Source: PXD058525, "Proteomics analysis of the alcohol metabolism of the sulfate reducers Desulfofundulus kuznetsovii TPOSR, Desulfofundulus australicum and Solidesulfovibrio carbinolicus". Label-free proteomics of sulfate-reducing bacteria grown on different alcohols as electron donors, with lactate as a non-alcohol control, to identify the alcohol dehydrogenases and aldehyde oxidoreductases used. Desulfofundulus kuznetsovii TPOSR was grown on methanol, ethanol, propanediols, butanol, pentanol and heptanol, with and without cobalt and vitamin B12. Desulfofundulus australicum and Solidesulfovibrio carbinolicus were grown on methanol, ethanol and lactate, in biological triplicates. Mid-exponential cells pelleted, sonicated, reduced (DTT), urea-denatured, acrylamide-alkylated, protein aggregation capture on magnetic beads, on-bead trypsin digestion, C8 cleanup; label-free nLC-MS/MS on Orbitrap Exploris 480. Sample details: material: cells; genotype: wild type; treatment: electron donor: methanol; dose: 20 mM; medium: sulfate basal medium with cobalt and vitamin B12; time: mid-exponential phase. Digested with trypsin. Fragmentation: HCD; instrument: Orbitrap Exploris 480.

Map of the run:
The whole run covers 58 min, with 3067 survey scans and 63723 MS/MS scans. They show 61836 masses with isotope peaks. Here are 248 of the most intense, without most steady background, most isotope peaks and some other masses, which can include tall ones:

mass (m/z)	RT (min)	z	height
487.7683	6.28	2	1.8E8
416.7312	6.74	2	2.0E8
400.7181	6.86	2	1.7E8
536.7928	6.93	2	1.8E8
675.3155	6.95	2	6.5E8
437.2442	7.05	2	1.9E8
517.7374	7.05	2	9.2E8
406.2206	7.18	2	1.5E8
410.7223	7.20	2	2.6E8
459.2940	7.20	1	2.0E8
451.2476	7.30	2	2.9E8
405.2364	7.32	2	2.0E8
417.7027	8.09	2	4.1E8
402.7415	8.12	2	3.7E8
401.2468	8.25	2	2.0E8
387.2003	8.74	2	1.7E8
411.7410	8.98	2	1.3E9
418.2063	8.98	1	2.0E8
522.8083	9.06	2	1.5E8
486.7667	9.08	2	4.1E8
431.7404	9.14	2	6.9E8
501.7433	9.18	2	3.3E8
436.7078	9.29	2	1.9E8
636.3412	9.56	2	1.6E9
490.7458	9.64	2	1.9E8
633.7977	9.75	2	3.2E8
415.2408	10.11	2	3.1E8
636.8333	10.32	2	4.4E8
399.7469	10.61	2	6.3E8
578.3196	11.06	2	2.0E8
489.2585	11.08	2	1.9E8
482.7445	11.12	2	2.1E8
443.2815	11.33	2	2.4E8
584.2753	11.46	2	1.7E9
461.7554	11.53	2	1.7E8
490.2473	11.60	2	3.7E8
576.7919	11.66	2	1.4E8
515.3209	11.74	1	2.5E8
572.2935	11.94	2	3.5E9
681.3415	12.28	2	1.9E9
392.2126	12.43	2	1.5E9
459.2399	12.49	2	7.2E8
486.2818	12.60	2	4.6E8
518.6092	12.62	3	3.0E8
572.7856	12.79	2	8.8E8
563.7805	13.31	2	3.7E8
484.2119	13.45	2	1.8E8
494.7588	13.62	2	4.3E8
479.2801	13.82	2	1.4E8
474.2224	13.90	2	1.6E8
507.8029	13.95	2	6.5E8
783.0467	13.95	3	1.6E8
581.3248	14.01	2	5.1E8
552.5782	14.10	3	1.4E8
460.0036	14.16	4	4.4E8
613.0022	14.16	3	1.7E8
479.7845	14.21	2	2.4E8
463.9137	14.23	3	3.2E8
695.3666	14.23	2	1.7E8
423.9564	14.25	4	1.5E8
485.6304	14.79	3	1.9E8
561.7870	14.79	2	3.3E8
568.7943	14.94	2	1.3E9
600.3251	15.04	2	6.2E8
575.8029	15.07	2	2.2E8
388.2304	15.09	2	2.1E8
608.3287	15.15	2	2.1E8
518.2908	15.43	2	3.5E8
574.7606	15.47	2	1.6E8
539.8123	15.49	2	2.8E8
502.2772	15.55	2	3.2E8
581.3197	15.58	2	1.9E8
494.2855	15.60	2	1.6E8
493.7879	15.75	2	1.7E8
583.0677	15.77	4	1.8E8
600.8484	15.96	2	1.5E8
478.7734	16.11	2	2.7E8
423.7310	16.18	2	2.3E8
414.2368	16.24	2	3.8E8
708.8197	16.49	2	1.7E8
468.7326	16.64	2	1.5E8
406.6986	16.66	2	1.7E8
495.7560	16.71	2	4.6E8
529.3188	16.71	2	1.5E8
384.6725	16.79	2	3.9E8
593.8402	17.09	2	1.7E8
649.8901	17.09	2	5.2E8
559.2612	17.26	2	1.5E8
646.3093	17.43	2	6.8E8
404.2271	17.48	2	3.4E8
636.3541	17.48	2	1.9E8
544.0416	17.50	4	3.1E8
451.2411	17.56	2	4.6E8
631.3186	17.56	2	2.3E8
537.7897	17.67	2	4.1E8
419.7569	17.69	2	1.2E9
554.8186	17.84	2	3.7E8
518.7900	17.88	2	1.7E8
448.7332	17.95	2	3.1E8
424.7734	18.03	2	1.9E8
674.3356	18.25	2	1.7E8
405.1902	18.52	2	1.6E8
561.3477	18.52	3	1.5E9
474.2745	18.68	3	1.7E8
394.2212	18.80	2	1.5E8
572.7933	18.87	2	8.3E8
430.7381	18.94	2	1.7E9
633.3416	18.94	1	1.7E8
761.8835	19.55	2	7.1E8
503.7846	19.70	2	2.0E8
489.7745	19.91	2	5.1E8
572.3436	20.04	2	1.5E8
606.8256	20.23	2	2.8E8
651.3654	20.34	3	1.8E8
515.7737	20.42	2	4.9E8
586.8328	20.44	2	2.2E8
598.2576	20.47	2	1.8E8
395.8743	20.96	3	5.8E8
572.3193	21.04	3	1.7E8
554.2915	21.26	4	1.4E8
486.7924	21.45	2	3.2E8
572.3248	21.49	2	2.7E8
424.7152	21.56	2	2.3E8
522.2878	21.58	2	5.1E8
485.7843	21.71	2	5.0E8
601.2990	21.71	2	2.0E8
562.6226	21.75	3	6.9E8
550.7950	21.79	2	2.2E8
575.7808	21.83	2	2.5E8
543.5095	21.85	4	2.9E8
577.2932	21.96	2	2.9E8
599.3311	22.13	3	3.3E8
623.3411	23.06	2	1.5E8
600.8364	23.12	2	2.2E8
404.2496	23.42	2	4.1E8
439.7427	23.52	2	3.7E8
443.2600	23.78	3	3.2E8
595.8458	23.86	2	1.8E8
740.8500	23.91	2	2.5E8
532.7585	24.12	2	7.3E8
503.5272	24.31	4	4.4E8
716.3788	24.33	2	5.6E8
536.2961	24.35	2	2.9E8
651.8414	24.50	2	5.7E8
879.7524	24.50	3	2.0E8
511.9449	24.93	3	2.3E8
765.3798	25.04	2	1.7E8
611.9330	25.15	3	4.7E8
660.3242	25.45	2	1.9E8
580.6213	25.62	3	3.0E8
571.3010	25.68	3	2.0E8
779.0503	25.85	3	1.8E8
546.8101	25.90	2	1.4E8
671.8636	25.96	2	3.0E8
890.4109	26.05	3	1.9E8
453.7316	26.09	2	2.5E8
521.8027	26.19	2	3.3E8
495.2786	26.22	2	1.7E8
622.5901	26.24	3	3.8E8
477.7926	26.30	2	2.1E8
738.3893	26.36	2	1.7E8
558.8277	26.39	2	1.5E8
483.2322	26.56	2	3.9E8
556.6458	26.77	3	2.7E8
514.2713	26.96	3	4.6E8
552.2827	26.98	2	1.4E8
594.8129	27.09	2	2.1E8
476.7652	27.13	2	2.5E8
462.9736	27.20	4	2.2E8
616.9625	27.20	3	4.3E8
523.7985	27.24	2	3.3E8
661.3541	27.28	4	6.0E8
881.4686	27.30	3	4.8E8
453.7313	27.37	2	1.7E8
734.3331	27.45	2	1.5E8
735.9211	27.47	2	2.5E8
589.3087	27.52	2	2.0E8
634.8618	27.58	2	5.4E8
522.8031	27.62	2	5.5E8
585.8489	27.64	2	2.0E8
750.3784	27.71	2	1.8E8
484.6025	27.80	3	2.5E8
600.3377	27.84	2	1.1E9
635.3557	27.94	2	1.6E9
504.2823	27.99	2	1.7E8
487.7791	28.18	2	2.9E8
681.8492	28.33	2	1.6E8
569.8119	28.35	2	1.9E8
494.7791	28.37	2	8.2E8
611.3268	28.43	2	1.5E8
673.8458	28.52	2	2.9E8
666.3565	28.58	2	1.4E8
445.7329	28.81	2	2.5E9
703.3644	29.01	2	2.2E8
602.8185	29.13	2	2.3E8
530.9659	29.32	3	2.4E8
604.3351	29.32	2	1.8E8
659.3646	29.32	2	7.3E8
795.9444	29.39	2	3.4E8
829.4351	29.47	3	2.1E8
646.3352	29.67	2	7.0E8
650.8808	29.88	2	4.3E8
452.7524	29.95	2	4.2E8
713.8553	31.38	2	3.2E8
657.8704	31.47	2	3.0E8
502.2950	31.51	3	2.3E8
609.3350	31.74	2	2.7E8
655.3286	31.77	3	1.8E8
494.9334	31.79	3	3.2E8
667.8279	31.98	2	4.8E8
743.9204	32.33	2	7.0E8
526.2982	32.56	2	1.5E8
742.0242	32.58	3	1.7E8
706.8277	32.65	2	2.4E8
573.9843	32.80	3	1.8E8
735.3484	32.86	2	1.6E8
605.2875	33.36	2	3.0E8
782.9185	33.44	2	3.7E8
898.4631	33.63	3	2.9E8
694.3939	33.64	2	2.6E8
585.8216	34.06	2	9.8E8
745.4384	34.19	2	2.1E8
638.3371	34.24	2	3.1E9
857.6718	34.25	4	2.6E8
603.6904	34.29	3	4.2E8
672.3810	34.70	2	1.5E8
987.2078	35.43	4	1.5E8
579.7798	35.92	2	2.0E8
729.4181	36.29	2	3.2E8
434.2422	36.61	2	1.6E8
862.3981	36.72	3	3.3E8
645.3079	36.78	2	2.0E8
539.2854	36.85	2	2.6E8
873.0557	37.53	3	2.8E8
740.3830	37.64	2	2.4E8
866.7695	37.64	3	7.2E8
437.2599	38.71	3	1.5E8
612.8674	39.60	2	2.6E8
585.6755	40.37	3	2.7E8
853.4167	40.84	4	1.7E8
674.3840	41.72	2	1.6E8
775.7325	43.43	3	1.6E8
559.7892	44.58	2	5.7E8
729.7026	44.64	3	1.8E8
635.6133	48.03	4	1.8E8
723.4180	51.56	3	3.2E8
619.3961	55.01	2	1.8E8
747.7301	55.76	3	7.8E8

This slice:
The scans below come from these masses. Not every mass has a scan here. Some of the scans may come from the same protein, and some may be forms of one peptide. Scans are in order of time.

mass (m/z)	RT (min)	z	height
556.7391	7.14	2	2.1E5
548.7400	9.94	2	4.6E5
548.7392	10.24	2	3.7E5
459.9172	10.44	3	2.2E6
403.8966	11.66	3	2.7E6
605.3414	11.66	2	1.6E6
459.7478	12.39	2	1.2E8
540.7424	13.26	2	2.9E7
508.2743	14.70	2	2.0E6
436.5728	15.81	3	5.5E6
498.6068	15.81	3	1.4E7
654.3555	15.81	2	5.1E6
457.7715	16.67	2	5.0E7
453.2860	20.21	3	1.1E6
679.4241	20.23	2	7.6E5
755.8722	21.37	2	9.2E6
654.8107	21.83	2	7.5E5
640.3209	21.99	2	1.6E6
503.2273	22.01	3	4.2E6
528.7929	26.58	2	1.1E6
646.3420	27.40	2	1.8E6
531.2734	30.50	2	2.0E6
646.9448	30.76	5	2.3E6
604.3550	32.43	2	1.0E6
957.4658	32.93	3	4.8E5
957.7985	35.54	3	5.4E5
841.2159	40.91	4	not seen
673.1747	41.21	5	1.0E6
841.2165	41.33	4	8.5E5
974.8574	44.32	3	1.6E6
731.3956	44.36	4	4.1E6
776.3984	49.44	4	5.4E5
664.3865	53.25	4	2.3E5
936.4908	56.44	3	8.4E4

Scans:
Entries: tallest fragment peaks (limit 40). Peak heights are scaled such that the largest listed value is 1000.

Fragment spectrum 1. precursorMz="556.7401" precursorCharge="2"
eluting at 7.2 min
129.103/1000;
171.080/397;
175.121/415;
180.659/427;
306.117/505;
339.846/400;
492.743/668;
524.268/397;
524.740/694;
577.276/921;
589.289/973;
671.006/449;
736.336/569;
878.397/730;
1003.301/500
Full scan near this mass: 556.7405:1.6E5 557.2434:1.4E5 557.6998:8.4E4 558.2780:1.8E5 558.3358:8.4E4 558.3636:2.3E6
Peptide call: SM[Oxidation]AAM[Oxidation]YGHGR
ID confidence: 0.90
Protein: fructose-bisphosphate aldolase (C3Y92_01955, A0A4P6HJS8, Solidesulfovibrio carbinolicus)
Fragment ions: 175.121 y1, 306.117 b3, 589.289 y5, 878.397 y8

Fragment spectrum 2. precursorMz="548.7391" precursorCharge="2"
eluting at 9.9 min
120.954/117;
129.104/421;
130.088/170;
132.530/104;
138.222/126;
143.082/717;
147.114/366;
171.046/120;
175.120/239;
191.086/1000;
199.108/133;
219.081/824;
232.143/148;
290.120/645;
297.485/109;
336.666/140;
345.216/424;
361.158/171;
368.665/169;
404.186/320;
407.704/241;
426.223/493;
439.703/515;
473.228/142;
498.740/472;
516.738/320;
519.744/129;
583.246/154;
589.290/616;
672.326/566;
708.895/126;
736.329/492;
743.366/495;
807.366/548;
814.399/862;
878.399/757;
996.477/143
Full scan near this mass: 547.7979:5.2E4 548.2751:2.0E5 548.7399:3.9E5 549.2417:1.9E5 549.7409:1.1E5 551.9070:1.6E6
Against scan 1, the neutral mass is about 16.00 Da lighter. The peaks in common include scan 1's y1, y5 and y8. Shifted by that mass: that scan's b3 to 290.120.
Peptide call: SMAAM[Oxidation]YGHGR
ID confidence: 0.99
Protein: fructose-bisphosphate aldolase (C3Y92_01955, A0A4P6HJS8, Solidesulfovibrio carbinolicus)
Fragment ions: 143.082 int(AA), 175.120 y1, 191.086 a2, 219.081 b2, 232.143 y2, 290.120 b3, 336.666 y6-CH4SO^2+, 361.158 b4, 368.665 y6^2+, 404.186 y7^2+, 407.704 y8-CH4SO^2+, 426.223 y4, 439.703 y8^2+, 589.290 y5, 672.326 y6-CH4SO, 736.329 y6, 743.366 y7-CH4SO, 807.366 y7, 814.399 y8-CH4SO, 878.399 y8

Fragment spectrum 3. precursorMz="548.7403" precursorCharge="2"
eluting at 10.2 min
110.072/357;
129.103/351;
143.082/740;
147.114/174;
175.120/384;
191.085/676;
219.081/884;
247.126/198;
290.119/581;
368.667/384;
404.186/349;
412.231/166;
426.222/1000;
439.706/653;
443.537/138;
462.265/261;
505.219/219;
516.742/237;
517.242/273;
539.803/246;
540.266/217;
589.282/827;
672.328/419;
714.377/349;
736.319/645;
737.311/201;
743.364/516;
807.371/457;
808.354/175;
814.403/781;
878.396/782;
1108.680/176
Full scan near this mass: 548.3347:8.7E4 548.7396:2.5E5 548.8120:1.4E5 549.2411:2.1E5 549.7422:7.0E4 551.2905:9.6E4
The same precursor as scan 2 and at about the same time. Shared peaks include scan 2's y4, y5, y6, y6^2+, y7, y7^2+, y8 and y8^2+.
Peptide call: SMAAM[Oxidation]YGHGR
ID confidence: 0.99
Protein: fructose-bisphosphate aldolase (C3Y92_01955, A0A4P6HJS8, Solidesulfovibrio carbinolicus)
Fragment ions: 110.072 imm(H), 143.082 int(AA), 175.120 y1, 191.085 a2, 219.081 b2, 290.119 b3, 368.667 y6^2+, 404.186 y7^2+, 426.222 y4, 439.706 y8^2+, 505.219 y9^2+, 516.742 prec-CH4SO^2+, 517.242 prec-CH4SO^2+ isotope, 589.282 y5, 672.328 y6-CH4SO, 736.319 y6, 743.364 y7-CH4SO, 807.371 y7, 814.403 y8-CH4SO, 878.396 y8

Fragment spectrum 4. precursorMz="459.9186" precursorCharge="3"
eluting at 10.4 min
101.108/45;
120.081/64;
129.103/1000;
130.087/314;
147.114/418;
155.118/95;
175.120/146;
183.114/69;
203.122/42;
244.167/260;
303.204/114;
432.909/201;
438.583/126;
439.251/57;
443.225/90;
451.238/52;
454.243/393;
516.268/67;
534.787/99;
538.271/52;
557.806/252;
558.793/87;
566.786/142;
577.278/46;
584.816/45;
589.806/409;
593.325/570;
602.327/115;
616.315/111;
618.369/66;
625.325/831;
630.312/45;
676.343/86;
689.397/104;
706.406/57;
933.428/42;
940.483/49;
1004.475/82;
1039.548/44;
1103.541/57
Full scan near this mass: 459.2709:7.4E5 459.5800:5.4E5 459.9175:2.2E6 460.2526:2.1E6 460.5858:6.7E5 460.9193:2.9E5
Peptide call: KAFQRPM[Oxidation]AEGVK
ID confidence: 0.99
Protein: fructose-bisphosphate aldolase (C3Y92_01955, A0A4P6HJS8, Solidesulfovibrio carbinolicus)
Fragment ions: 101.108 a1, 120.081 imm(F), 129.103 y1-H2O, 130.087 y1-NH3, 147.114 y1, 183.114 b2-NH3, 303.204 y3, 438.583 prec-CH4SO^3+, 454.243 prec-NH3^3+, 516.268 y9^2+, 538.271 b9^2+, 557.806 y10-CH4SO^2+, 566.786 b10^2+, 589.806 y10^2+, 593.325 y11-CH4SO^2+, 616.315 b11^2+, 625.325 y11^2+

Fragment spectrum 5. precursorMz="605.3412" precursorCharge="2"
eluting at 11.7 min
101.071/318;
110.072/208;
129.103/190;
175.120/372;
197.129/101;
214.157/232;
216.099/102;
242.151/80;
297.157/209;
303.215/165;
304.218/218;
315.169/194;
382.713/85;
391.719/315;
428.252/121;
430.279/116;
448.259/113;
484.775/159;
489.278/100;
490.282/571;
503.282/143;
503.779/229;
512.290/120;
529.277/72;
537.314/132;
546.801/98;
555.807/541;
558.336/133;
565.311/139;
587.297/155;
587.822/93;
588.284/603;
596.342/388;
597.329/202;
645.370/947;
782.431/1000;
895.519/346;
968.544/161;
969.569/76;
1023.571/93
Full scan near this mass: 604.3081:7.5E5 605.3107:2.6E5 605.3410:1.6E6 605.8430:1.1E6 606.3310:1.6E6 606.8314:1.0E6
Peptide call: VSQLHSQALAR
ID confidence: 0.99
Protein: RNA polymerase sigma factor (C3Y92_11520, A0A4P6HLF1, Solidesulfovibrio carbinolicus)
Fragment ions: 101.071 imm(Q), 110.072 imm(H), 175.120 y1, 214.157 int(QL-CO), 216.099 int(SQ), 242.151 int(QL), 297.157 b3-H2O, 315.169 b3, 382.713 y7-H2O^2+, 391.719 y7^2+, 428.252 b4, 430.279 y4, 448.259 y8^2+, 503.282 y9-H2O^2+, 503.779 y9-NH3^2+, 512.290 y9^2+, 537.314 a5, 546.801 y10-H2O^2+, 555.807 y10^2+, 558.336 y5, 565.311 b5, 596.342 prec-H2O^2+, 645.370 y6, 782.431 y7, 895.519 y8, 1023.571 y9

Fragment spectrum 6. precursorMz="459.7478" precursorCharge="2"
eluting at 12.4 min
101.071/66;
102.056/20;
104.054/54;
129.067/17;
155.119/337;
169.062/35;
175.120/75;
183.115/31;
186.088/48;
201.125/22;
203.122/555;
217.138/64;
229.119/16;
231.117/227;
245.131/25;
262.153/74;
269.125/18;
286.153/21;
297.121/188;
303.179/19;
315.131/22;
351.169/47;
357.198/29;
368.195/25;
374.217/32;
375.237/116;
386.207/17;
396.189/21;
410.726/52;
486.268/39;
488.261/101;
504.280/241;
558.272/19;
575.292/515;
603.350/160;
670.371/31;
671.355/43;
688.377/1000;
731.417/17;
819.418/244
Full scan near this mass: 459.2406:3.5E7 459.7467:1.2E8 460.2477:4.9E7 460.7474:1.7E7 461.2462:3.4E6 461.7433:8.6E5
Peptide call: VMLSNAQR
ID confidence: 0.99
Protein: Succinate dehydrogenase/fumarate reductase cytochrome b subunit (C3Y92_04770, A0A4V0YQK2, Solidesulfovibrio carbinolicus)
Fragment ions: 101.071 imm(Q), 104.054 imm(M), 175.120 y1, 183.115 int(LS-H2O), 186.088 int(NA), 201.125 int(LS), 203.122 a2, 217.138 int(ML-CO), 231.117 b2, 245.131 int(ML), 286.153 y2-NH3, 303.179 y2, 374.217 y3, 386.207 int(LSNA), 488.261 y4, 558.272 y5-NH3, 575.292 y5, 670.371 y6-H2O, 671.355 y6-NH3, 688.377 y6, 819.418 y7
Probably mixed in: EGQVELSR (2+), giving 262.153 y2, 315.131 b3, 375.237 y3, 504.280 y4, 603.350 y5

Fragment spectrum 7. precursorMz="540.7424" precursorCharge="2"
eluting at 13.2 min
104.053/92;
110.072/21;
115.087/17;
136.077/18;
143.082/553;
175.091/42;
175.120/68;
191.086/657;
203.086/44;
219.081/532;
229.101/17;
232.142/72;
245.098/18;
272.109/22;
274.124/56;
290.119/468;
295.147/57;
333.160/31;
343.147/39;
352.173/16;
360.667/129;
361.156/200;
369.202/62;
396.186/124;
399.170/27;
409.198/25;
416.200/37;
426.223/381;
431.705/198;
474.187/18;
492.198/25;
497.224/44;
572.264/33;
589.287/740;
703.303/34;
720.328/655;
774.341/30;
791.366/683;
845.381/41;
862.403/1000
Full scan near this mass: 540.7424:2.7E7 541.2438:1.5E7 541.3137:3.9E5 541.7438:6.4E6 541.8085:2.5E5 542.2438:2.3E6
Relative to scan 2, this peptide measures about 15.99 Da lighter. Recurring here: scan 2's b2, b3, b4, y1, y2, y4 and y5. Shifted by that mass, divided by the ion's charge: scan 2's y6 to 720.328, y6^2+ to 360.667, y7 to 791.366, y7^2+ to 396.186, y8 to 862.403.
Peptide call: SMAAMYGHGR
ID confidence: 0.99
Protein: fructose-bisphosphate aldolase (C3Y92_01955, A0A4P6HJS8, Solidesulfovibrio carbinolicus)
Fragment ions: 104.053 imm(M), 110.072 imm(H), 115.087 int(AA-CO), 136.077 imm(Y), 143.082 int(AA), 175.091 int(MA-CO), 175.120 y1, 191.086 a2, 203.086 int(MA), 219.081 b2, 232.142 y2, 272.109 b3-H2O, 274.124 int(MAA), 290.119 b3, 295.147 y5^2+, 333.160 a4, 343.147 b4-H2O, 352.173 y3-NH3, 360.667 y6^2+, 361.156 b4, 369.202 y3, 396.186 y7^2+, 409.198 y4-NH3, 426.223 y4, 431.705 y8^2+, 474.187 b5-H2O, 492.198 b5, 497.224 y9^2+, 572.264 y5-NH3, 589.287 y5, 703.303 y6-NH3, 720.328 y6, 774.341 y7-NH3, 791.366 y7, 845.381 y8-NH3, 862.403 y8

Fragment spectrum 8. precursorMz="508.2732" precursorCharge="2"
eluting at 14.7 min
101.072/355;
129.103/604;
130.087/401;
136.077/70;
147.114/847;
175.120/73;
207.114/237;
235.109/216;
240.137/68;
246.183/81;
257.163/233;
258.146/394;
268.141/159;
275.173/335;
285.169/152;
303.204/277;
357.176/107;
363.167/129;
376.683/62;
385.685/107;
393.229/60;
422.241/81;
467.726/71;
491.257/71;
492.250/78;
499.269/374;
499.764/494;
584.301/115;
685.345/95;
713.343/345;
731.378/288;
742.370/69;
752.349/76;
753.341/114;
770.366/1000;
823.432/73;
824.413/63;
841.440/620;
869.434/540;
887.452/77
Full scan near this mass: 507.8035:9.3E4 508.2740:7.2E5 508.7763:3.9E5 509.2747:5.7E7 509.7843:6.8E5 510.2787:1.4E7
Compared with scan 4, this peptide measures about 362.20 Da lighter. Recurring here: that scan's y1 and y3. Shifted by that mass, divided by the ion's charge: scan 4's b9^2+ to 357.176 (b6^2+ here), b10^2+ to 385.685 (b7^2+ here).
Peptide call: QRPMAEGVK
ID confidence: 0.99
Protein: fructose-bisphosphate aldolase (C3Y92_01955, A0A4P6HJS8, Solidesulfovibrio carbinolicus)
Fragment ions: 101.072 a1, 129.103 y1-H2O, 130.087 y1-NH3, 147.114 y1, 246.183 y2, 268.141 b2-NH3, 285.169 b2, 303.204 y3, 357.176 b6^2+, 376.683 b7-H2O^2+, 385.685 b7^2+, 499.269 prec-H2O^2+, 499.764 prec-NH3^2+, 584.301 b5, 685.345 a6, 713.343 b6, 731.378 y7, 742.370 a7, 752.349 b7-H2O, 753.341 b7-NH3, 770.366 b7, 841.440 a8, 869.434 b8

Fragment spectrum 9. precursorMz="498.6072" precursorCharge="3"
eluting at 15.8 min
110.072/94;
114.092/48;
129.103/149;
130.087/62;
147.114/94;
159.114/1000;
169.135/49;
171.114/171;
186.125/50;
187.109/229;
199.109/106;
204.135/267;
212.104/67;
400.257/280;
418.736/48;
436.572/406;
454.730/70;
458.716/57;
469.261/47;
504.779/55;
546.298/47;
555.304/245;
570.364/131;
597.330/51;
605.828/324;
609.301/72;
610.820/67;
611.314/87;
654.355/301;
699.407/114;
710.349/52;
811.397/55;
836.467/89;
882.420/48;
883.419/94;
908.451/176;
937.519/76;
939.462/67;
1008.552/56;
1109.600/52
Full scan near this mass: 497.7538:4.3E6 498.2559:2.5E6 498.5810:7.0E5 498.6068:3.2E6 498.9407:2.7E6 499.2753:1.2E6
Peptide call: SVPTTATHEGLPVGK
ID confidence: 0.99
Protein: Succinate dehydrogenase/fumarate reductase cytochrome b subunit (C3Y92_04770, A0A4V0YQK2, Solidesulfovibrio carbinolicus)
Fragment ions: 110.072 imm(H), 129.103 y1-H2O, 130.087 y1-NH3, 147.114 y1, 159.114 a2, 171.114 int(GL), 186.125 y2-H2O, 187.109 b2, 199.109 int(PT), 204.135 y2, 400.257 y4, 418.736 y8^2+, 436.572 y13^3+, 469.261 y9^2+, 504.779 y10^2+, 546.298 y11-H2O^2+, 555.304 y11^2+, 570.364 y6, 605.828 y12^2+, 609.301 int(PTTATH), 654.355 y13^2+, 699.407 y7, 836.467 y8, 937.519 y9, 1008.552 y10, 1109.600 y11

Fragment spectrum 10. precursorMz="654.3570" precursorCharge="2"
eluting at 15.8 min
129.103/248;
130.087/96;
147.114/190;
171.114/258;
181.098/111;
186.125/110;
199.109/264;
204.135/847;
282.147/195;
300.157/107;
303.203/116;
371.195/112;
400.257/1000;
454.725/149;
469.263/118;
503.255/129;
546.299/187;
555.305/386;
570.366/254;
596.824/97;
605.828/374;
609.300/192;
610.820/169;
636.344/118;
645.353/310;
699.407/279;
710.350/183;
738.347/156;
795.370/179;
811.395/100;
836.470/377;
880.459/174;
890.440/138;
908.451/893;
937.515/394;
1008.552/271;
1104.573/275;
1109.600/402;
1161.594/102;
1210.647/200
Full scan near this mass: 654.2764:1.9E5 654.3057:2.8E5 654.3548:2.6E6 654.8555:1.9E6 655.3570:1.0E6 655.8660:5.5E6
Relative to scan 9, the neutral mass is about 186.10 Da lighter. The two peak together, so the shorter may have broken off the longer in the ion source. Shared peaks include scan 9's y7, y8, y9, y9^2+, y10, y11, y11^2+ and y12^2+.
Peptide call: PTTATHEGLPVGK
ID confidence: 0.99
Protein: Succinate dehydrogenase/fumarate reductase cytochrome b subunit (C3Y92_04770, A0A4V0YQK2, Solidesulfovibrio carbinolicus)
Fragment ions: 129.103 y1-H2O, 130.087 y1-NH3, 147.114 y1, 171.114 a2, 181.098 b2-H2O, 186.125 y2-H2O, 199.109 b2, 204.135 y2, 282.147 b3-H2O, 300.157 b3, 303.203 y3, 371.195 b4, 400.257 y4, 454.725 b9^2+, 469.263 y9^2+, 503.255 b10^2+, 546.299 y11-H2O^2+, 555.305 y11^2+, 570.366 y6, 596.824 y12-H2O^2+, 605.828 y12^2+, 609.300 b6, 645.353 prec-H2O^2+, 699.407 y7, 710.350 a7, 738.347 b7, 795.370 b8, 836.470 y8, 880.459 a9, 890.440 b9-H2O, 908.451 b9, 937.515 y9, 1008.552 y10, 1104.573 b11, 1109.600 y11, 1161.594 b12, 1210.647 y12

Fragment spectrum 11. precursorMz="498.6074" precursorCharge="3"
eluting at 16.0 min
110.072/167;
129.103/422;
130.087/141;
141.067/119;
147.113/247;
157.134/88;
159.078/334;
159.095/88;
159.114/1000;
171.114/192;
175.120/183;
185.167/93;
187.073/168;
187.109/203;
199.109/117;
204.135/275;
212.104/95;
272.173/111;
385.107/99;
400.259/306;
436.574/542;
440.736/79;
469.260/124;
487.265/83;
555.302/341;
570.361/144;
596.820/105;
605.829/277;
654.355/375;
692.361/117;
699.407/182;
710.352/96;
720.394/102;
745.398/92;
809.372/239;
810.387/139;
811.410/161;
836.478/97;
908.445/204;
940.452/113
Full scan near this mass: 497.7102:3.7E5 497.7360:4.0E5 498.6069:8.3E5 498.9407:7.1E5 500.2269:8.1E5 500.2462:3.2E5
The same precursor as scan 9 and at about the same time. Shared peaks include scan 9's y6, y7, y8, y9^2+, y11^2+, y12^2+, y13^2+ and y13^3+.
Peptide call: SVPTTATHEGLPVGK
ID confidence: 0.99
Protein: Succinate dehydrogenase/fumarate reductase cytochrome b subunit (C3Y92_04770, A0A4V0YQK2, Solidesulfovibrio carbinolicus)
Fragment ions: 110.072 imm(H), 129.103 y1-H2O, 130.087 y1-NH3, 147.113 y1, 159.078 int(EG-CO), 159.114 a2, 171.114 int(GL), 187.073 int(EG), 187.109 b2, 199.109 int(PT), 204.135 y2, 400.259 y4, 436.574 y13^3+, 469.260 y9^2+, 555.302 y11^2+, 570.361 y6, 596.820 y12-H2O^2+, 605.829 y12^2+, 654.355 y13^2+, 699.407 y7, 836.478 y8

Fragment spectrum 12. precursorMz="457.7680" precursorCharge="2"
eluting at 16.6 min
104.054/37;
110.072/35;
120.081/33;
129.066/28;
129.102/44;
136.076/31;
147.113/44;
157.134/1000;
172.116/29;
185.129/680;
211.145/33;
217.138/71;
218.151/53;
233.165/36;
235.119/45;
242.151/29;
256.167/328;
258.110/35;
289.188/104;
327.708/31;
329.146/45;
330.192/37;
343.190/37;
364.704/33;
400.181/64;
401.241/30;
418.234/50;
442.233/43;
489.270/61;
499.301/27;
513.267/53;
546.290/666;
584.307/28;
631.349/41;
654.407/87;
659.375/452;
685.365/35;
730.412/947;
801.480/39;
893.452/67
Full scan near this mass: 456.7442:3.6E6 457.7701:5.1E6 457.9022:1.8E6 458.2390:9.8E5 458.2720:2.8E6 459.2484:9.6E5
Peptide call: ALALGAEAAK
ID confidence: 0.90
Protein: Indolepyruvate ferredoxin oxidoreductase (C3Y92_12345, A0A4P6I2B5, Solidesulfovibrio carbinolicus)
Fragment ions: 129.066 int(GA), 129.102 y1-H2O, 147.113 y1, 157.134 a2, 185.129 b2, 218.151 y2, 242.151 int(ALG), 256.167 b3, 258.110 int(GAE), 289.188 y3, 329.146 int(GAEA), 330.192 y7^2+, 418.234 y4, 489.270 y5, 546.290 y6, 659.375 y7, 730.412 y8

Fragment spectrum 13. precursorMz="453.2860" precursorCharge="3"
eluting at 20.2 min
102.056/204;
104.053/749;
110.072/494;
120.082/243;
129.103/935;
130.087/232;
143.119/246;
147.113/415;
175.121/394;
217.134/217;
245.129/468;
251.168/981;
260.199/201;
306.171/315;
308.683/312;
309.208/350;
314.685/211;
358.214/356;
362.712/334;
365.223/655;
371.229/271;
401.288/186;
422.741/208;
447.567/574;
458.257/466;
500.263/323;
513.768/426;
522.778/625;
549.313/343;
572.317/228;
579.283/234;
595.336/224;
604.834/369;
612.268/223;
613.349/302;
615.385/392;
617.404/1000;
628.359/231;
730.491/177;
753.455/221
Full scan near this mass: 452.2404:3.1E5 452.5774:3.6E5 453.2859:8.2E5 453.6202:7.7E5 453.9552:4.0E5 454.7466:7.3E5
Peptide call: KYAHKIPFILK
ID confidence: 0.99
Protein: fructose-bisphosphate aldolase (C3Y92_01955, A0A4P6HJS8, Solidesulfovibrio carbinolicus)
Fragment ions: 110.072 imm(H), 120.082 imm(F), 129.103 y1-H2O, 130.087 y1-NH3, 147.113 y1, 260.199 y2, 306.171 b5-NH3^2+, 309.208 y5^2+, 314.685 b5^2+, 358.214 int(IPF), 362.712 b6-NH3^2+, 371.229 b6^2+, 500.263 b4, 615.385 y10^2+, 617.404 y5, 628.359 b5, 730.491 y6

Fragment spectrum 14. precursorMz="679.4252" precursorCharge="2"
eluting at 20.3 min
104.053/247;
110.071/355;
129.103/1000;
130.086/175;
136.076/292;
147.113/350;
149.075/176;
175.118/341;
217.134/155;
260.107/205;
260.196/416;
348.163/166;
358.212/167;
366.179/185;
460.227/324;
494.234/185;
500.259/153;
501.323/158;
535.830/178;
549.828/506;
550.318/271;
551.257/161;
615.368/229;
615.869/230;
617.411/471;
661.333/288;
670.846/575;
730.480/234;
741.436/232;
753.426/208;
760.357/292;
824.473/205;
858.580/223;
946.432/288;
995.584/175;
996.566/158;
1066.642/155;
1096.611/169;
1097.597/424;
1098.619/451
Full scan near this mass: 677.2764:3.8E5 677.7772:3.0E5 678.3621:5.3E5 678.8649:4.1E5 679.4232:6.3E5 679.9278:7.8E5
The same neutral mass as scan 13, in a different charge state and at about the same time. Recurring here: that scan's b4, y1, y2, y5 and y6.
Peptide call: KYAHKIPFILK
ID confidence: 0.99
Protein: fructose-bisphosphate aldolase (C3Y92_01955, A0A4P6HJS8, Solidesulfovibrio carbinolicus)
Fragment ions: 110.071 imm(H), 129.103 y1-H2O, 130.086 y1-NH3, 136.076 imm(Y), 147.113 y1, 260.196 y2, 358.212 int(IPF), 500.259 b4, 549.828 b9^2+, 615.368 y10^2+, 615.869 y10^2+ isotope, 617.411 y5, 730.480 y6, 741.436 b6, 858.580 y7

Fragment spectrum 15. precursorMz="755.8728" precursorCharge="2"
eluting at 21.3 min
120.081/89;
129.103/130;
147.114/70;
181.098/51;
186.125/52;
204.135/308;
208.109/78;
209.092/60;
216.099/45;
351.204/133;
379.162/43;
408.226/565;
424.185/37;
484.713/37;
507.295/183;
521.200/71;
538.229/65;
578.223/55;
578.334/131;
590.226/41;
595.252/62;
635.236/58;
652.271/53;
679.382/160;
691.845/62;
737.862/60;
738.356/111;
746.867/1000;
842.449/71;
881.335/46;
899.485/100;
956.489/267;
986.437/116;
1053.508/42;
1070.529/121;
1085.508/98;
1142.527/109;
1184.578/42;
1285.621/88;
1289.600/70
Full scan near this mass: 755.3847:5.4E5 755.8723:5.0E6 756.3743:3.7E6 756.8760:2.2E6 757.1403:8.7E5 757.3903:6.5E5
Peptide call: QPTNNGGYTAVGFGK
ID confidence: 0.99
Protein: fructose-bisphosphate aldolase (C3Y92_01955, A0A4P6HJS8, Solidesulfovibrio carbinolicus)
Fragment ions: 120.081 imm(F), 129.103 y1-H2O, 147.114 y1, 186.125 y2-H2O, 204.135 y2, 208.109 b2-H2O, 209.092 b2-NH3, 216.099 int(TN), 351.204 y3, 379.162 int(GGYT), 408.226 y4, 424.185 b4-NH3, 507.295 y5, 538.229 b5-NH3, 578.334 y6, 595.252 b6-NH3, 652.271 b7-NH3, 679.382 y7, 691.845 y14^2+, 746.867 prec-H2O^2+, 842.449 y8, 956.489 y10, 986.437 b10-H2O, 1053.508 y11-NH3, 1070.529 y11, 1085.508 b11-H2O, 1142.527 b12-H2O, 1184.578 y12, 1285.621 y13, 1289.600 b13-H2O

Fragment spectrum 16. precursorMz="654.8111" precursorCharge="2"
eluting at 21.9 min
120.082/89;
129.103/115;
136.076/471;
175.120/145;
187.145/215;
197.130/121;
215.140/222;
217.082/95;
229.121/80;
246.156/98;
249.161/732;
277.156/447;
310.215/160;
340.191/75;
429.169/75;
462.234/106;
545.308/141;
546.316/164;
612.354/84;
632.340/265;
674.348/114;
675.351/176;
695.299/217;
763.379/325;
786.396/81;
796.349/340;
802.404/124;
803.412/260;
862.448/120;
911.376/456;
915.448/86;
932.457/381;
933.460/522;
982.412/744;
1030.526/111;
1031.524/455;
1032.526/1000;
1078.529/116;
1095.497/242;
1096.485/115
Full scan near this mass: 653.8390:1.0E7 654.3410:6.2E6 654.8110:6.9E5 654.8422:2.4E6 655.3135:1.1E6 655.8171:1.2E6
Peptide call: ETSEVMGITEGR
ID confidence: 0.90
Protein: RNA polymerase sigma factor (C3Y92_11520, A0A4P6HLF1, Solidesulfovibrio carbinolicus)
Fragment ions: 175.120 y1, 429.169 b4-H2O, 462.234 y4, 632.340 y6, 763.379 y7, 862.448 y8, 1078.529 y10
Probably mixed in: YIVEQEGLEAR (2+), giving 246.156 y2, 277.156 b2, 545.308 y5, 674.348 y6, 802.404 y7, 1030.526 y9

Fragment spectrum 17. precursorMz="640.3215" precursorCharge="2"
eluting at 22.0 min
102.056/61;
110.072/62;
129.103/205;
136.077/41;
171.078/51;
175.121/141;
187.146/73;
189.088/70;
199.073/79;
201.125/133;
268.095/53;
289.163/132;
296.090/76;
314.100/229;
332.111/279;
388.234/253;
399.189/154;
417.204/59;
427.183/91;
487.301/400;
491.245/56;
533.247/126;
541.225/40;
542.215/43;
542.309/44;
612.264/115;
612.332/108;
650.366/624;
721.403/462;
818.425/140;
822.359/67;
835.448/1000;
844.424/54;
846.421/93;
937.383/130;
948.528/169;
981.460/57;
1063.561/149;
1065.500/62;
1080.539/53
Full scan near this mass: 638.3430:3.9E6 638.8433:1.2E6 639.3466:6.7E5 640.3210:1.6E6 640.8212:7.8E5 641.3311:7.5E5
Peptide call: ESDINAYVVNR
ID confidence: 0.99
Protein: Uncharacterized protein (C3Y92_17280, A0A4P6I4I4, Solidesulfovibrio carbinolicus)
Fragment ions: 102.056 a1, 136.077 imm(Y), 175.121 y1, 189.088 a2, 199.073 b2-H2O, 289.163 y2, 314.100 b3-H2O, 332.111 b3, 388.234 y3, 427.183 b4-H2O, 487.301 y4, 541.225 b5-H2O, 542.215 b5-NH3, 612.264 b6-H2O, 650.366 y5, 721.403 y6, 818.425 y7-NH3, 835.448 y7, 948.528 y8, 1063.561 y9

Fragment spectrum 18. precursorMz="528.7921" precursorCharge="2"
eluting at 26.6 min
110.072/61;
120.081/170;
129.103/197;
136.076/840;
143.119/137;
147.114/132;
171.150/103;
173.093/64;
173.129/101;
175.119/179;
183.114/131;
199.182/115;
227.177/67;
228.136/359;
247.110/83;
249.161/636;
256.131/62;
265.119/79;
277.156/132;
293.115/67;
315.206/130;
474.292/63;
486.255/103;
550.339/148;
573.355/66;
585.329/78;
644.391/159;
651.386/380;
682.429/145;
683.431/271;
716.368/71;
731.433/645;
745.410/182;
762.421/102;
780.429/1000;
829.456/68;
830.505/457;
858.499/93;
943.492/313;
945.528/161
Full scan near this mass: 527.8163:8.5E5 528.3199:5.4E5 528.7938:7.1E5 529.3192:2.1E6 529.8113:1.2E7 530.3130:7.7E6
Peptide call: LYETYLVR
ID confidence: 0.99
Protein: Uncharacterized protein (C3Y92_17280, A0A4P6I4I4, Solidesulfovibrio carbinolicus)
Fragment ions: 136.076 imm(Y), 175.119 y1, 247.110 int(TY-H2O), 249.161 a2, 265.119 int(TY), 277.156 b2, 293.115 int(YE), 550.339 y4, 651.386 y5, 762.421 y6-H2O, 780.429 y6, 943.492 y7

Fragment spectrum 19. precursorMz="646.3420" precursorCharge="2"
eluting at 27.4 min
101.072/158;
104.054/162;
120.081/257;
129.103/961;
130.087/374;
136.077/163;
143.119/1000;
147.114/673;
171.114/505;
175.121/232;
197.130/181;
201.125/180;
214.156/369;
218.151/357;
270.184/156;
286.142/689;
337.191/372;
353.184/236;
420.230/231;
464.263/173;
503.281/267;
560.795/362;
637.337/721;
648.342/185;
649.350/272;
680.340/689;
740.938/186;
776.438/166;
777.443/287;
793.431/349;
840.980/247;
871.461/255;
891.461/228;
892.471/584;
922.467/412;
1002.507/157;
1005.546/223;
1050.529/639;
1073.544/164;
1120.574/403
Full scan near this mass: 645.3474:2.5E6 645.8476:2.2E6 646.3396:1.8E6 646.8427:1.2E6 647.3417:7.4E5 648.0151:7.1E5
Peptide call: QIQEISEAFAR
ID confidence: 0.99
Protein: fructose-bisphosphate aldolase (C3Y92_01955, A0A4P6HJS8, Solidesulfovibrio carbinolicus)
Fragment ions: 101.072 a1, 120.081 imm(F), 175.121 y1, 214.156 a2, 353.184 b3-NH3, 464.263 y4, 637.337 prec-H2O^2+, 680.340 y6, 793.431 y7, 922.467 y8, 1050.529 y9
Probably mixed in: GLDLDKLDMAAK (2+), giving 147.114 y1, 171.114 b2, 218.151 y2, 286.142 b3, 420.230 y4, 648.342 y6, 776.438 y7, 891.461 y8

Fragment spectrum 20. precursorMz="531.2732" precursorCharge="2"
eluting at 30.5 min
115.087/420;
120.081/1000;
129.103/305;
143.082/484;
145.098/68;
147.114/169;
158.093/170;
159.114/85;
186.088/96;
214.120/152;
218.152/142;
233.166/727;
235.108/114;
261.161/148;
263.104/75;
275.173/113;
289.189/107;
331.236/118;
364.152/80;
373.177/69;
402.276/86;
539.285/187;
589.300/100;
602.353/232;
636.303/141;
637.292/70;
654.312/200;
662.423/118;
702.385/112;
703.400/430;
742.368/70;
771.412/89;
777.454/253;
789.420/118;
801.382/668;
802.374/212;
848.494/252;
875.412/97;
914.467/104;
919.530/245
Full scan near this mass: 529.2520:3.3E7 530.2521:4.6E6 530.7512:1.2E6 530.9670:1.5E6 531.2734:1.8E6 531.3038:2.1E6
Peptide call: FLFDTYQK
ID confidence: 0.99
Protein: Uncharacterized protein (C3Y92_17280, A0A4P6I4I4, Solidesulfovibrio carbinolicus)
Fragment ions: 120.081 imm(F), 129.103 y1-H2O, 147.114 y1, 233.166 a2, 235.108 int(FD-CO), 261.161 b2, 263.104 int(FD), 275.173 y2, 364.152 int(FDT), 539.285 y4, 636.303 y5-H2O, 637.292 y5-NH3, 654.312 y5, 801.382 y6, 914.467 y7
Probably mixed in: AAAADFLLAAK (2+), giving 143.082 b2, 214.120 b3, 218.152 y2, 289.189 y3, 402.276 y4, 662.423 y6, 777.454 y7, 848.494 y8, 919.530 y9

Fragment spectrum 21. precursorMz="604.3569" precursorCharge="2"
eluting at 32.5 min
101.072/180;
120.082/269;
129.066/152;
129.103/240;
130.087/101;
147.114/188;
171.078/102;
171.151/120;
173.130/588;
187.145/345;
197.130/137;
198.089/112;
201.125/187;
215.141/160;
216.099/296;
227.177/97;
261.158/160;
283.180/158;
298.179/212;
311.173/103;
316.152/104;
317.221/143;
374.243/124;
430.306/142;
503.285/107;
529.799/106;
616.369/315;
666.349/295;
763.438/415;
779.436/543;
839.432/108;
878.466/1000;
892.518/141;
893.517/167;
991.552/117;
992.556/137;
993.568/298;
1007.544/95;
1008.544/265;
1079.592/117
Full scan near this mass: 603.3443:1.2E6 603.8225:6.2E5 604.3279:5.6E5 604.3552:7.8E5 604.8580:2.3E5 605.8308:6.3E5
Peptide call: LTTLLYELNK
ID confidence: 0.99
Protein: Uncharacterized protein (C3Y92_17280, A0A4P6I4I4, Solidesulfovibrio carbinolicus)
Fragment ions: 129.103 y1-H2O, 130.087 y1-NH3, 147.114 y1, 187.145 a2, 197.130 b2-H2O, 215.141 b2, 261.158 y2, 298.179 b3-H2O, 374.243 y3, 503.285 y4, 666.349 y5, 779.436 y6, 892.518 y7, 993.568 y8
Probably mixed in: GASIDFGEIGIK (2+), giving 129.066 b2, 216.099 b3, 317.221 y3, 430.306 y4, 616.369 y6, 763.438 y7, 878.466 y8, 991.552 y9

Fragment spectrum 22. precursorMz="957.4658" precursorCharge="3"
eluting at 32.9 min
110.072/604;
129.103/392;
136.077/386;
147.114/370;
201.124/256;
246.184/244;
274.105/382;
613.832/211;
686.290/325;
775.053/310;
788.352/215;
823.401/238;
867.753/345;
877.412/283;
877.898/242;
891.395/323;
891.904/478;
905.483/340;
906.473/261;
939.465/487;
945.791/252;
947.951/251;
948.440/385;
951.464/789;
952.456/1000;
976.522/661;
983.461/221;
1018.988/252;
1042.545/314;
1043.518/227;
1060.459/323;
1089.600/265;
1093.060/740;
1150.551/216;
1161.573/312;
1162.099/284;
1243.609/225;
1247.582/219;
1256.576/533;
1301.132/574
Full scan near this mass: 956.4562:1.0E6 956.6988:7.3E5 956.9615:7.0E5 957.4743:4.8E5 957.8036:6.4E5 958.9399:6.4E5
Peptide call: NGVDYHTSADLTGQANHLAATMGADIVK
ID confidence: 0.90
Protein: fructose-bisphosphate aldolase (C3Y92_01955, A0A4P6HJS8, Solidesulfovibrio carbinolicus)
Fragment ions: 110.072 imm(H), 129.103 y1-H2O, 136.077 imm(Y), 147.114 y1, 246.184 y2, 274.105 int(SAD), 613.832 y12^2+, 686.290 b6, 891.395 b17^2+, 891.904 b17^2+ isotope, 905.483 y9, 947.951 b18^2+, 951.464 prec-H2O^3+, 976.522 y10, 983.461 b19^2+, 1018.988 b20^2+, 1042.545 y21^2+, 1060.459 b10, 1089.600 y11, 1093.060 y22^2+, 1161.573 y23^2+, 1247.582 b25-H2O^2+, 1256.576 b25^2+

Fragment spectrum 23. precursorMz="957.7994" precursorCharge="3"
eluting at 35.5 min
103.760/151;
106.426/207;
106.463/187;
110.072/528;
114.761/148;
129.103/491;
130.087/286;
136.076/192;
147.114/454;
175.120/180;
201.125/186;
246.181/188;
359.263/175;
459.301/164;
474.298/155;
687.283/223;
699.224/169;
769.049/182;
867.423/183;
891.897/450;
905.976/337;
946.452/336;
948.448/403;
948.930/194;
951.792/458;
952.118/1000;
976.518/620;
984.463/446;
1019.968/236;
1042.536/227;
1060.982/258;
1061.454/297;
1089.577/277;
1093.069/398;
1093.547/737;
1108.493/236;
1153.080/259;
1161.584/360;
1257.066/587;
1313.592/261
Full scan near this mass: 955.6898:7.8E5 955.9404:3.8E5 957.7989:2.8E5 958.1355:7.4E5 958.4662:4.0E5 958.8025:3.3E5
Against scan 22, this peptide measures about 1.00 Da heavier. Shared peaks include that scan's y1, y2, y10, y11, y21^2+, y22^2+ and y23^2+. Moved by the same mass, divided by the ion's charge: that scan's b6 to 687.283, b17^2+ to 891.897, b18^2+ to 948.448, b25^2+ to 1257.066.
Peptide call: N[Deamidated]GVDYHTSADLTGQANHLAATMGADIVK
ID confidence: 0.80
Protein: fructose-bisphosphate aldolase (C3Y92_01955, A0A4P6HJS8, Solidesulfovibrio carbinolicus), if the peptide is right
Fragment ions: 110.072 imm(H), 129.103 y1-H2O, 130.087 y1-NH3, 136.076 imm(Y), 147.114 y1, 246.181 y2, 359.263 y3, 474.298 y4, 687.283 b6, 867.423 y25^3+, 891.897 b17^2+, 905.976 y18^2+, 948.448 b18^2+, 951.792 prec-H2O^3+, 952.118 prec-NH3^3+, 976.518 y10, 1042.536 y21^2+, 1060.982 b21-H2O^2+, 1089.577 y11, 1093.069 y22^2+, 1153.080 y23-NH3^2+, 1161.584 y23^2+, 1257.066 b25^2+, 1313.592 b26^2+

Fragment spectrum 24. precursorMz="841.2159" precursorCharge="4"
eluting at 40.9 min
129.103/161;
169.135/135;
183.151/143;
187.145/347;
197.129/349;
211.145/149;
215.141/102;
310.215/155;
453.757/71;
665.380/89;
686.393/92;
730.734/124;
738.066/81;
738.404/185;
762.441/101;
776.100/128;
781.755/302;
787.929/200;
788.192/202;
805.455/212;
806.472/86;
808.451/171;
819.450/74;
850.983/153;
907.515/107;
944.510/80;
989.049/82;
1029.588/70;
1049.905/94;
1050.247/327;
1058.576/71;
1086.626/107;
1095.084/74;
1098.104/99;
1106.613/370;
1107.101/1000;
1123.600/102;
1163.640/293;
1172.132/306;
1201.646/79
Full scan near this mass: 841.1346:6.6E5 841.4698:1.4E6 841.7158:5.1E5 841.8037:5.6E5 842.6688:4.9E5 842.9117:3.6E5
Peptide call: TIPKESLHLPGPDYLDTIFTATDRPVPVIR
ID confidence: 0.90
Protein: fructose-bisphosphate aldolase (C3Y92_01955, A0A4P6HJS8, Solidesulfovibrio carbinolicus)
Fragment ions: 187.145 a2, 197.129 b2-H2O, 215.141 b2, 453.757 b8^2+, 686.393 y12^2+, 781.755 y21^3+, 819.450 y22^3+, 850.983 y15^2+, 907.515 y16^2+, 989.049 y17^2+, 1049.905 y28^3+, 1050.247 y28^3+ isotope, 1095.084 y19^2+, 1123.600 y20^2+, 1172.132 y21^2+
Probably mixed in: VPLPDITELVDKDGPAVVNISTTK (3+), giving 310.215 b3, 762.441 y7, 1086.626 y11, 1201.646 y12

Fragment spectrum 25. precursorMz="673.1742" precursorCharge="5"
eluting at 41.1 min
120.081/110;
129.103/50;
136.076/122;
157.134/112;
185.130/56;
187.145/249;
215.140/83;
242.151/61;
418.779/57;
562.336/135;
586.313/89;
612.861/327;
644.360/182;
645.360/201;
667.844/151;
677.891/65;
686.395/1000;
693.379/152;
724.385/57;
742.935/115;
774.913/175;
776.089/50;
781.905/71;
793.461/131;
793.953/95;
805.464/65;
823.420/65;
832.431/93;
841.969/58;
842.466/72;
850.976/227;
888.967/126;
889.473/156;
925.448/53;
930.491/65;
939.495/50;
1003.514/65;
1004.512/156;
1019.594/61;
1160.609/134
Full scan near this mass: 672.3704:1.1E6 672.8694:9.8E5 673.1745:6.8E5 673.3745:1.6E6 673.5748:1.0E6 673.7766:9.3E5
Same neutral mass as scan 24, in a different charge state and at about the same time. Shared peaks include scan 24's b2, y12^2+ and y15^2+.
Peptide call: TIPKESLHLPGPDYLDTIFTATDRPVPVIR
ID confidence: 0.90
Protein: fructose-bisphosphate aldolase (C3Y92_01955, A0A4P6HJS8, Solidesulfovibrio carbinolicus)
Fragment ions: 120.081 imm(F), 136.076 imm(Y), 187.145 a2, 215.140 b2, 418.779 y7^2+, 562.336 y10^2+, 612.861 y11^2+, 686.395 y12^2+, 693.379 b13^2+, 742.935 y13^2+, 774.913 b14^2+, 793.461 y14^2+, 841.969 y15-H2O^2+, 842.466 y15-NH3^2+, 850.976 y15^2+, 888.967 b16^2+, 889.473 b16^2+ isotope, 930.491 b17-H2O^2+, 939.495 b17^2+, 1019.594 b9

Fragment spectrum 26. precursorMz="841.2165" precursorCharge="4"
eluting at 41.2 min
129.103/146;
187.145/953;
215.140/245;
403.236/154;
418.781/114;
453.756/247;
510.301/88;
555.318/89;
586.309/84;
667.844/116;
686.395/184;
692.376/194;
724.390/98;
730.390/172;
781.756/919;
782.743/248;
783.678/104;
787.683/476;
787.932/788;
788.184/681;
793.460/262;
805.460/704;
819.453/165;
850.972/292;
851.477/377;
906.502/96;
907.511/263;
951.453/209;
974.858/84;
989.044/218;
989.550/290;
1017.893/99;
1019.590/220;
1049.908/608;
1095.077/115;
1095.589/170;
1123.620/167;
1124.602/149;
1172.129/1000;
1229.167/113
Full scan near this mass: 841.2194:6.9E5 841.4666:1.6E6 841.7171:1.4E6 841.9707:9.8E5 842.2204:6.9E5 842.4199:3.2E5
Same neutral mass as scan 25, at another charge and at about the same time. Shared peaks include that scan's b2, b9, y7^2+, y12^2+, y14^2+ and y15^2+.
Peptide call: TIPKESLHLPGPDYLDTIFTATDRPVPVIR
ID confidence: 0.90
Protein: fructose-bisphosphate aldolase (C3Y92_01955, A0A4P6HJS8, Solidesulfovibrio carbinolicus)
Fragment ions: 187.145 a2, 215.140 b2, 418.781 y7^2+, 453.756 b8^2+, 510.301 b9^2+, 555.318 int(PKESL), 686.395 y12^2+, 692.376 int(PKESLH), 730.390 y19^3+, 781.756 y21^3+, 787.683 y28^4+, 787.932 y28^4+ isotope, 788.184 y28^4+ 2nd isotope, 793.460 y14^2+, 819.453 y22^3+, 850.972 y15^2+, 851.477 y15^2+ isotope, 906.502 b8, 907.511 y16^2+, 974.858 y26^3+, 989.044 y17^2+, 989.550 y17^2+ isotope, 1019.590 b9, 1049.908 y28^3+, 1095.077 y19^2+, 1123.620 y20^2+, 1172.129 y21^2+

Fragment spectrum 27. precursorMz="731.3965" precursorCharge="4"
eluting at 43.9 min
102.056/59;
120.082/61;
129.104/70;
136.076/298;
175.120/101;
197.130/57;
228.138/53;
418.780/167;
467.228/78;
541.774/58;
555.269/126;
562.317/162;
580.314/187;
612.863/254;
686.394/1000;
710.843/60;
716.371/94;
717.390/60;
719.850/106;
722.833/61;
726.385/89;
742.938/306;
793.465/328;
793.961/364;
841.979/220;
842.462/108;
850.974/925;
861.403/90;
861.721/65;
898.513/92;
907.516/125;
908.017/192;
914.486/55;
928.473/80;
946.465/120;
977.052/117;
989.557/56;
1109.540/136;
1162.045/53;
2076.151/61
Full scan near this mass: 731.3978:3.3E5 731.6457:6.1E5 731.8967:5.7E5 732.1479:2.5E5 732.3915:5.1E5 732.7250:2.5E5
Compared with scan 24, the neutral mass is about 439.28 Da lighter. Recurring here: scan 24's y12^2+, y15^2+ and y16^2+.
Peptide call: ESLHLPGPDYLDTIFTATDRPVPVIR
ID confidence: 0.90
Protein: fructose-bisphosphate aldolase (C3Y92_01955, A0A4P6HJS8, Solidesulfovibrio carbinolicus)
Fragment ions: 102.056 a1, 120.082 imm(F), 136.076 imm(Y), 175.120 y1, 197.130 int(PV), 418.780 y7^2+, 467.228 b4, 555.269 b10^2+, 580.314 b5, 612.863 y11^2+, 686.394 y12^2+, 710.843 b13-H2O^2+, 716.371 b7-H2O, 719.850 b13^2+, 742.938 y13^2+, 793.465 y14^2+, 793.961 y14^2+ isotope, 841.979 y15-H2O^2+, 842.462 y15-NH3^2+, 850.974 y15^2+, 898.513 y16-H2O^2+, 907.516 y16^2+, 908.017 y16^2+ isotope, 946.465 b9, 1109.540 b10

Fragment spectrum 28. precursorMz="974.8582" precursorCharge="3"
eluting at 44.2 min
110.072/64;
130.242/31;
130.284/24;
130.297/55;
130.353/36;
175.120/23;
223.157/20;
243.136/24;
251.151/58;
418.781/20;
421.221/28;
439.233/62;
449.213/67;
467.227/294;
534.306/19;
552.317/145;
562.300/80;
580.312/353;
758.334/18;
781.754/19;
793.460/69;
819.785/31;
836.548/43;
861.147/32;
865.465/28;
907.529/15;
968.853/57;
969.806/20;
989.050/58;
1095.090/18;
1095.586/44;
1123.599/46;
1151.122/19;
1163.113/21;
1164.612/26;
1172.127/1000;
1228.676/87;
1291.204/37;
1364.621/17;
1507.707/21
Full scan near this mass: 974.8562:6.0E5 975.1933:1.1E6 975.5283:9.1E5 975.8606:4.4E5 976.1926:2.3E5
The same neutral mass as scan 27, at another charge and at about the same time. Shared peaks include scan 27's b4, b5, y1, y7^2+ and y14^2+.
Peptide call: ESLHLPGPDYLDTIFTATDRPVPVIR
ID confidence: 0.90
Protein: fructose-bisphosphate aldolase (C3Y92_01955, A0A4P6HJS8, Solidesulfovibrio carbinolicus)
Fragment ions: 110.072 imm(H), 175.120 y1, 223.157 int(LH-CO), 251.151 int(LH), 418.781 y7^2+, 439.233 a4, 449.213 b4-H2O, 467.227 b4, 552.317 a5, 562.300 b5-H2O, 580.312 b5, 793.460 y14^2+, 836.548 y7, 968.853 prec-H2O^3+, 989.050 y17^2+, 1095.090 y19^2+, 1095.586 y19^2+ isotope, 1123.599 y20^2+, 1163.113 y21-H2O^2+, 1172.127 y21^2+, 1228.676 y22^2+

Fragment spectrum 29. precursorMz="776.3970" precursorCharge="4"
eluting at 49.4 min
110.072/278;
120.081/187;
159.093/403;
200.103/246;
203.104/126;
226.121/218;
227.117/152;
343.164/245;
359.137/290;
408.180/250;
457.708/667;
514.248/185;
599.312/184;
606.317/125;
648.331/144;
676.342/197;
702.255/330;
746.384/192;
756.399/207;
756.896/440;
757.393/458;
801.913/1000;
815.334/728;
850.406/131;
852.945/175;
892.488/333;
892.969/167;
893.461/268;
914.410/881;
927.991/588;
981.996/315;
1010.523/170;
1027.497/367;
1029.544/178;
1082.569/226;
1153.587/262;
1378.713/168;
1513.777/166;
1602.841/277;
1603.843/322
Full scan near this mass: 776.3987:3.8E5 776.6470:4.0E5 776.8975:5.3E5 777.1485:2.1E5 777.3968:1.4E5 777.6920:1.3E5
Peptide call: unidentified

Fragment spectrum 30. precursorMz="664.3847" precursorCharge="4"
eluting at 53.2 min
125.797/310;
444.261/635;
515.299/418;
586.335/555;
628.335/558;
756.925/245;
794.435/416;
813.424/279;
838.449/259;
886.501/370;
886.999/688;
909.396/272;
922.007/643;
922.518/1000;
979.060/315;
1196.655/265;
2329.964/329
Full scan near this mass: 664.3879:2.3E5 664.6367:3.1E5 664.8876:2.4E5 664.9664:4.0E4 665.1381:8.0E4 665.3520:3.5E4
Peptide call: LRLPDEAATLELGHALAAILAAPATR
ID confidence: 0.60
Protein: tRNA threonylcarbamoyladenosine biosynthesis protein TsaE (C3Y92_08165, A0A4P6HJZ4, Solidesulfovibrio carbinolicus), if the peptide is right
Fragment ions: 444.261 y4, 515.299 y5, 586.335 y6, 794.435 b15^2+, 886.501 b17^2+, 886.999 b17^2+ isotope, 922.007 b18^2+

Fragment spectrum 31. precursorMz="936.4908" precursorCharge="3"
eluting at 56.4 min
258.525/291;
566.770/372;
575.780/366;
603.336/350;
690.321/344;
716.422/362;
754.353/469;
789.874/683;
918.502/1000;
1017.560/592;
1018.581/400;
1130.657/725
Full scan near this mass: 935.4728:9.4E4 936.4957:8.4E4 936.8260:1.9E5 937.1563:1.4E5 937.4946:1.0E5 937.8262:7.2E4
Peptide call: EEHTPPSTAVTLDEAVLVAMLDDLIK
ID confidence: 0.90
Protein: Uncharacterized protein (C3Y92_17280, A0A4P6I4I4, Solidesulfovibrio carbinolicus)
Fragment ions: 566.770 b11-H2O^2+, 575.780 b11^2+, 603.336 y5, 716.422 y6, 754.353 b14^2+, 789.874 b15^2+, 918.502 y8, 1017.560 y9, 1130.657 y10

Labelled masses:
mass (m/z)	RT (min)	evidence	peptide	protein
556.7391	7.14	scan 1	SM[Oxidation]AAM[Oxidation]YGHGR	fructose-bisphosphate aldolase (A0A4P6HJS8)
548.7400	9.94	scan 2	SMAAM[Oxidation]YGHGR	fructose-bisphosphate aldolase (A0A4P6HJS8)
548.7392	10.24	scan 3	SMAAM[Oxidation]YGHGR	fructose-bisphosphate aldolase (A0A4P6HJS8)
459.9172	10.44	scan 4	KAFQRPM[Oxidation]AEGVK	fructose-bisphosphate aldolase (A0A4P6HJS8)
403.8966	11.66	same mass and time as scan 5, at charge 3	VSQLHSQALAR	RNA polymerase sigma factor (A0A4P6HLF1)
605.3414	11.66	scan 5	VSQLHSQALAR	RNA polymerase sigma factor (A0A4P6HLF1)
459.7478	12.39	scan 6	VMLSNAQR	Succinate dehydrogenase/fumarate reductase cytochrome b subunit (A0A4V0YQK2)
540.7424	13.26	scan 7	SMAAMYGHGR	fructose-bisphosphate aldolase (A0A4P6HJS8)
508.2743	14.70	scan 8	QRPMAEGVK	fructose-bisphosphate aldolase (A0A4P6HJS8)
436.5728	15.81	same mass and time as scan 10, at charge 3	PTTATHEGLPVGK	Succinate dehydrogenase/fumarate reductase cytochrome b subunit (A0A4V0YQK2)
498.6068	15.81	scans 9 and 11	SVPTTATHEGLPVGK	Succinate dehydrogenase/fumarate reductase cytochrome b subunit (A0A4V0YQK2)
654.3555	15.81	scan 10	PTTATHEGLPVGK	Succinate dehydrogenase/fumarate reductase cytochrome b subunit (A0A4V0YQK2)
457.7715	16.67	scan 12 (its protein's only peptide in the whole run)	ALALGAEAAK	Indolepyruvate ferredoxin oxidoreductase (A0A4P6I2B5) (rests on one peptide)
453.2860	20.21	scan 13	KYAHKIPFILK	fructose-bisphosphate aldolase (A0A4P6HJS8)
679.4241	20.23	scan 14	KYAHKIPFILK	fructose-bisphosphate aldolase (A0A4P6HJS8)
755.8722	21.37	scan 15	QPTNNGGYTAVGFGK	fructose-bisphosphate aldolase (A0A4P6HJS8)
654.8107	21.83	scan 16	ETSEVMGITEGR	RNA polymerase sigma factor (A0A4P6HLF1)
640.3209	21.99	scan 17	ESDINAYVVNR	Uncharacterized protein (A0A4P6I4I4)
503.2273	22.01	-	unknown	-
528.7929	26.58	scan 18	LYETYLVR	Uncharacterized protein (A0A4P6I4I4)
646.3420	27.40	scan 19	QIQEISEAFAR	fructose-bisphosphate aldolase (A0A4P6HJS8)
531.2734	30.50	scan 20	FLFDTYQK	Uncharacterized protein (A0A4P6I4I4)
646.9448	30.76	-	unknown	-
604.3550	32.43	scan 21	LTTLLYELNK	Uncharacterized protein (A0A4P6I4I4)
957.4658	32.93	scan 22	NGVDYHTSADLTGQANHLAATMGADIVK	fructose-bisphosphate aldolase (A0A4P6HJS8)
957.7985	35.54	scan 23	N[Deamidated]GVDYHTSADLTGQANHLAATMGADIVK (uncertain)	fructose-bisphosphate aldolase (A0A4P6HJS8), if the peptide is right
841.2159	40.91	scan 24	TIPKESLHLPGPDYLDTIFTATDRPVPVIR	fructose-bisphosphate aldolase (A0A4P6HJS8)
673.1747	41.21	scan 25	TIPKESLHLPGPDYLDTIFTATDRPVPVIR	fructose-bisphosphate aldolase (A0A4P6HJS8)
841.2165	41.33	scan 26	TIPKESLHLPGPDYLDTIFTATDRPVPVIR	fructose-bisphosphate aldolase (A0A4P6HJS8)
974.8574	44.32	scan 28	ESLHLPGPDYLDTIFTATDRPVPVIR	fructose-bisphosphate aldolase (A0A4P6HJS8)
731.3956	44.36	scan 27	ESLHLPGPDYLDTIFTATDRPVPVIR	fructose-bisphosphate aldolase (A0A4P6HJS8)
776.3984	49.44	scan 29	unknown	-
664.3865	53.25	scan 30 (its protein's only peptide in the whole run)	LRLPDEAATLELGHALAAILAAPATR (uncertain)	tRNA threonylcarbamoyladenosine biosynthesis protein TsaE (A0A4P6HJZ4), if the peptide is right (rests on one peptide)
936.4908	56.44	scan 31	EEHTPPSTAVTLDEAVLVAMLDDLIK	Uncharacterized protein (A0A4P6I4I4)

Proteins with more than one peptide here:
- Scans 1, 2, 3, 4, 7, 8, 13, 14, 15, 19, 22, 24, 25, 26, 27 and 28: 9 peptides of fructose-bisphosphate aldolase (C3Y92_01955, A0A4P6HJS8, Solidesulfovibrio carbinolicus). These scans cover residues 23-62, 123-133, 179-189, 211-238, 241-255 and 322-333 of its 350 residues. Scan 23 may belong here too.
- Scans 5 and 16: 2 peptides of RNA polymerase sigma factor (C3Y92_11520, A0A4P6HLF1, Solidesulfovibrio carbinolicus). These scans cover residues 228-250 of its 264 residues.
- Scans 6, 9, 10 and 11: 3 peptides of Succinate dehydrogenase/fumarate reductase cytochrome b subunit (C3Y92_04770, A0A4V0YQK2, Solidesulfovibrio carbinolicus). These scans cover residues 2-16 and 97-104 of its 219 residues.
- Scans 17, 18, 20, 21 and 31: 5 peptides of Uncharacterized protein (C3Y92_17280, A0A4P6I4I4, Solidesulfovibrio carbinolicus). These scans cover residues 31-56, 89-96, 119-129 and 162-179 of its 186 residues.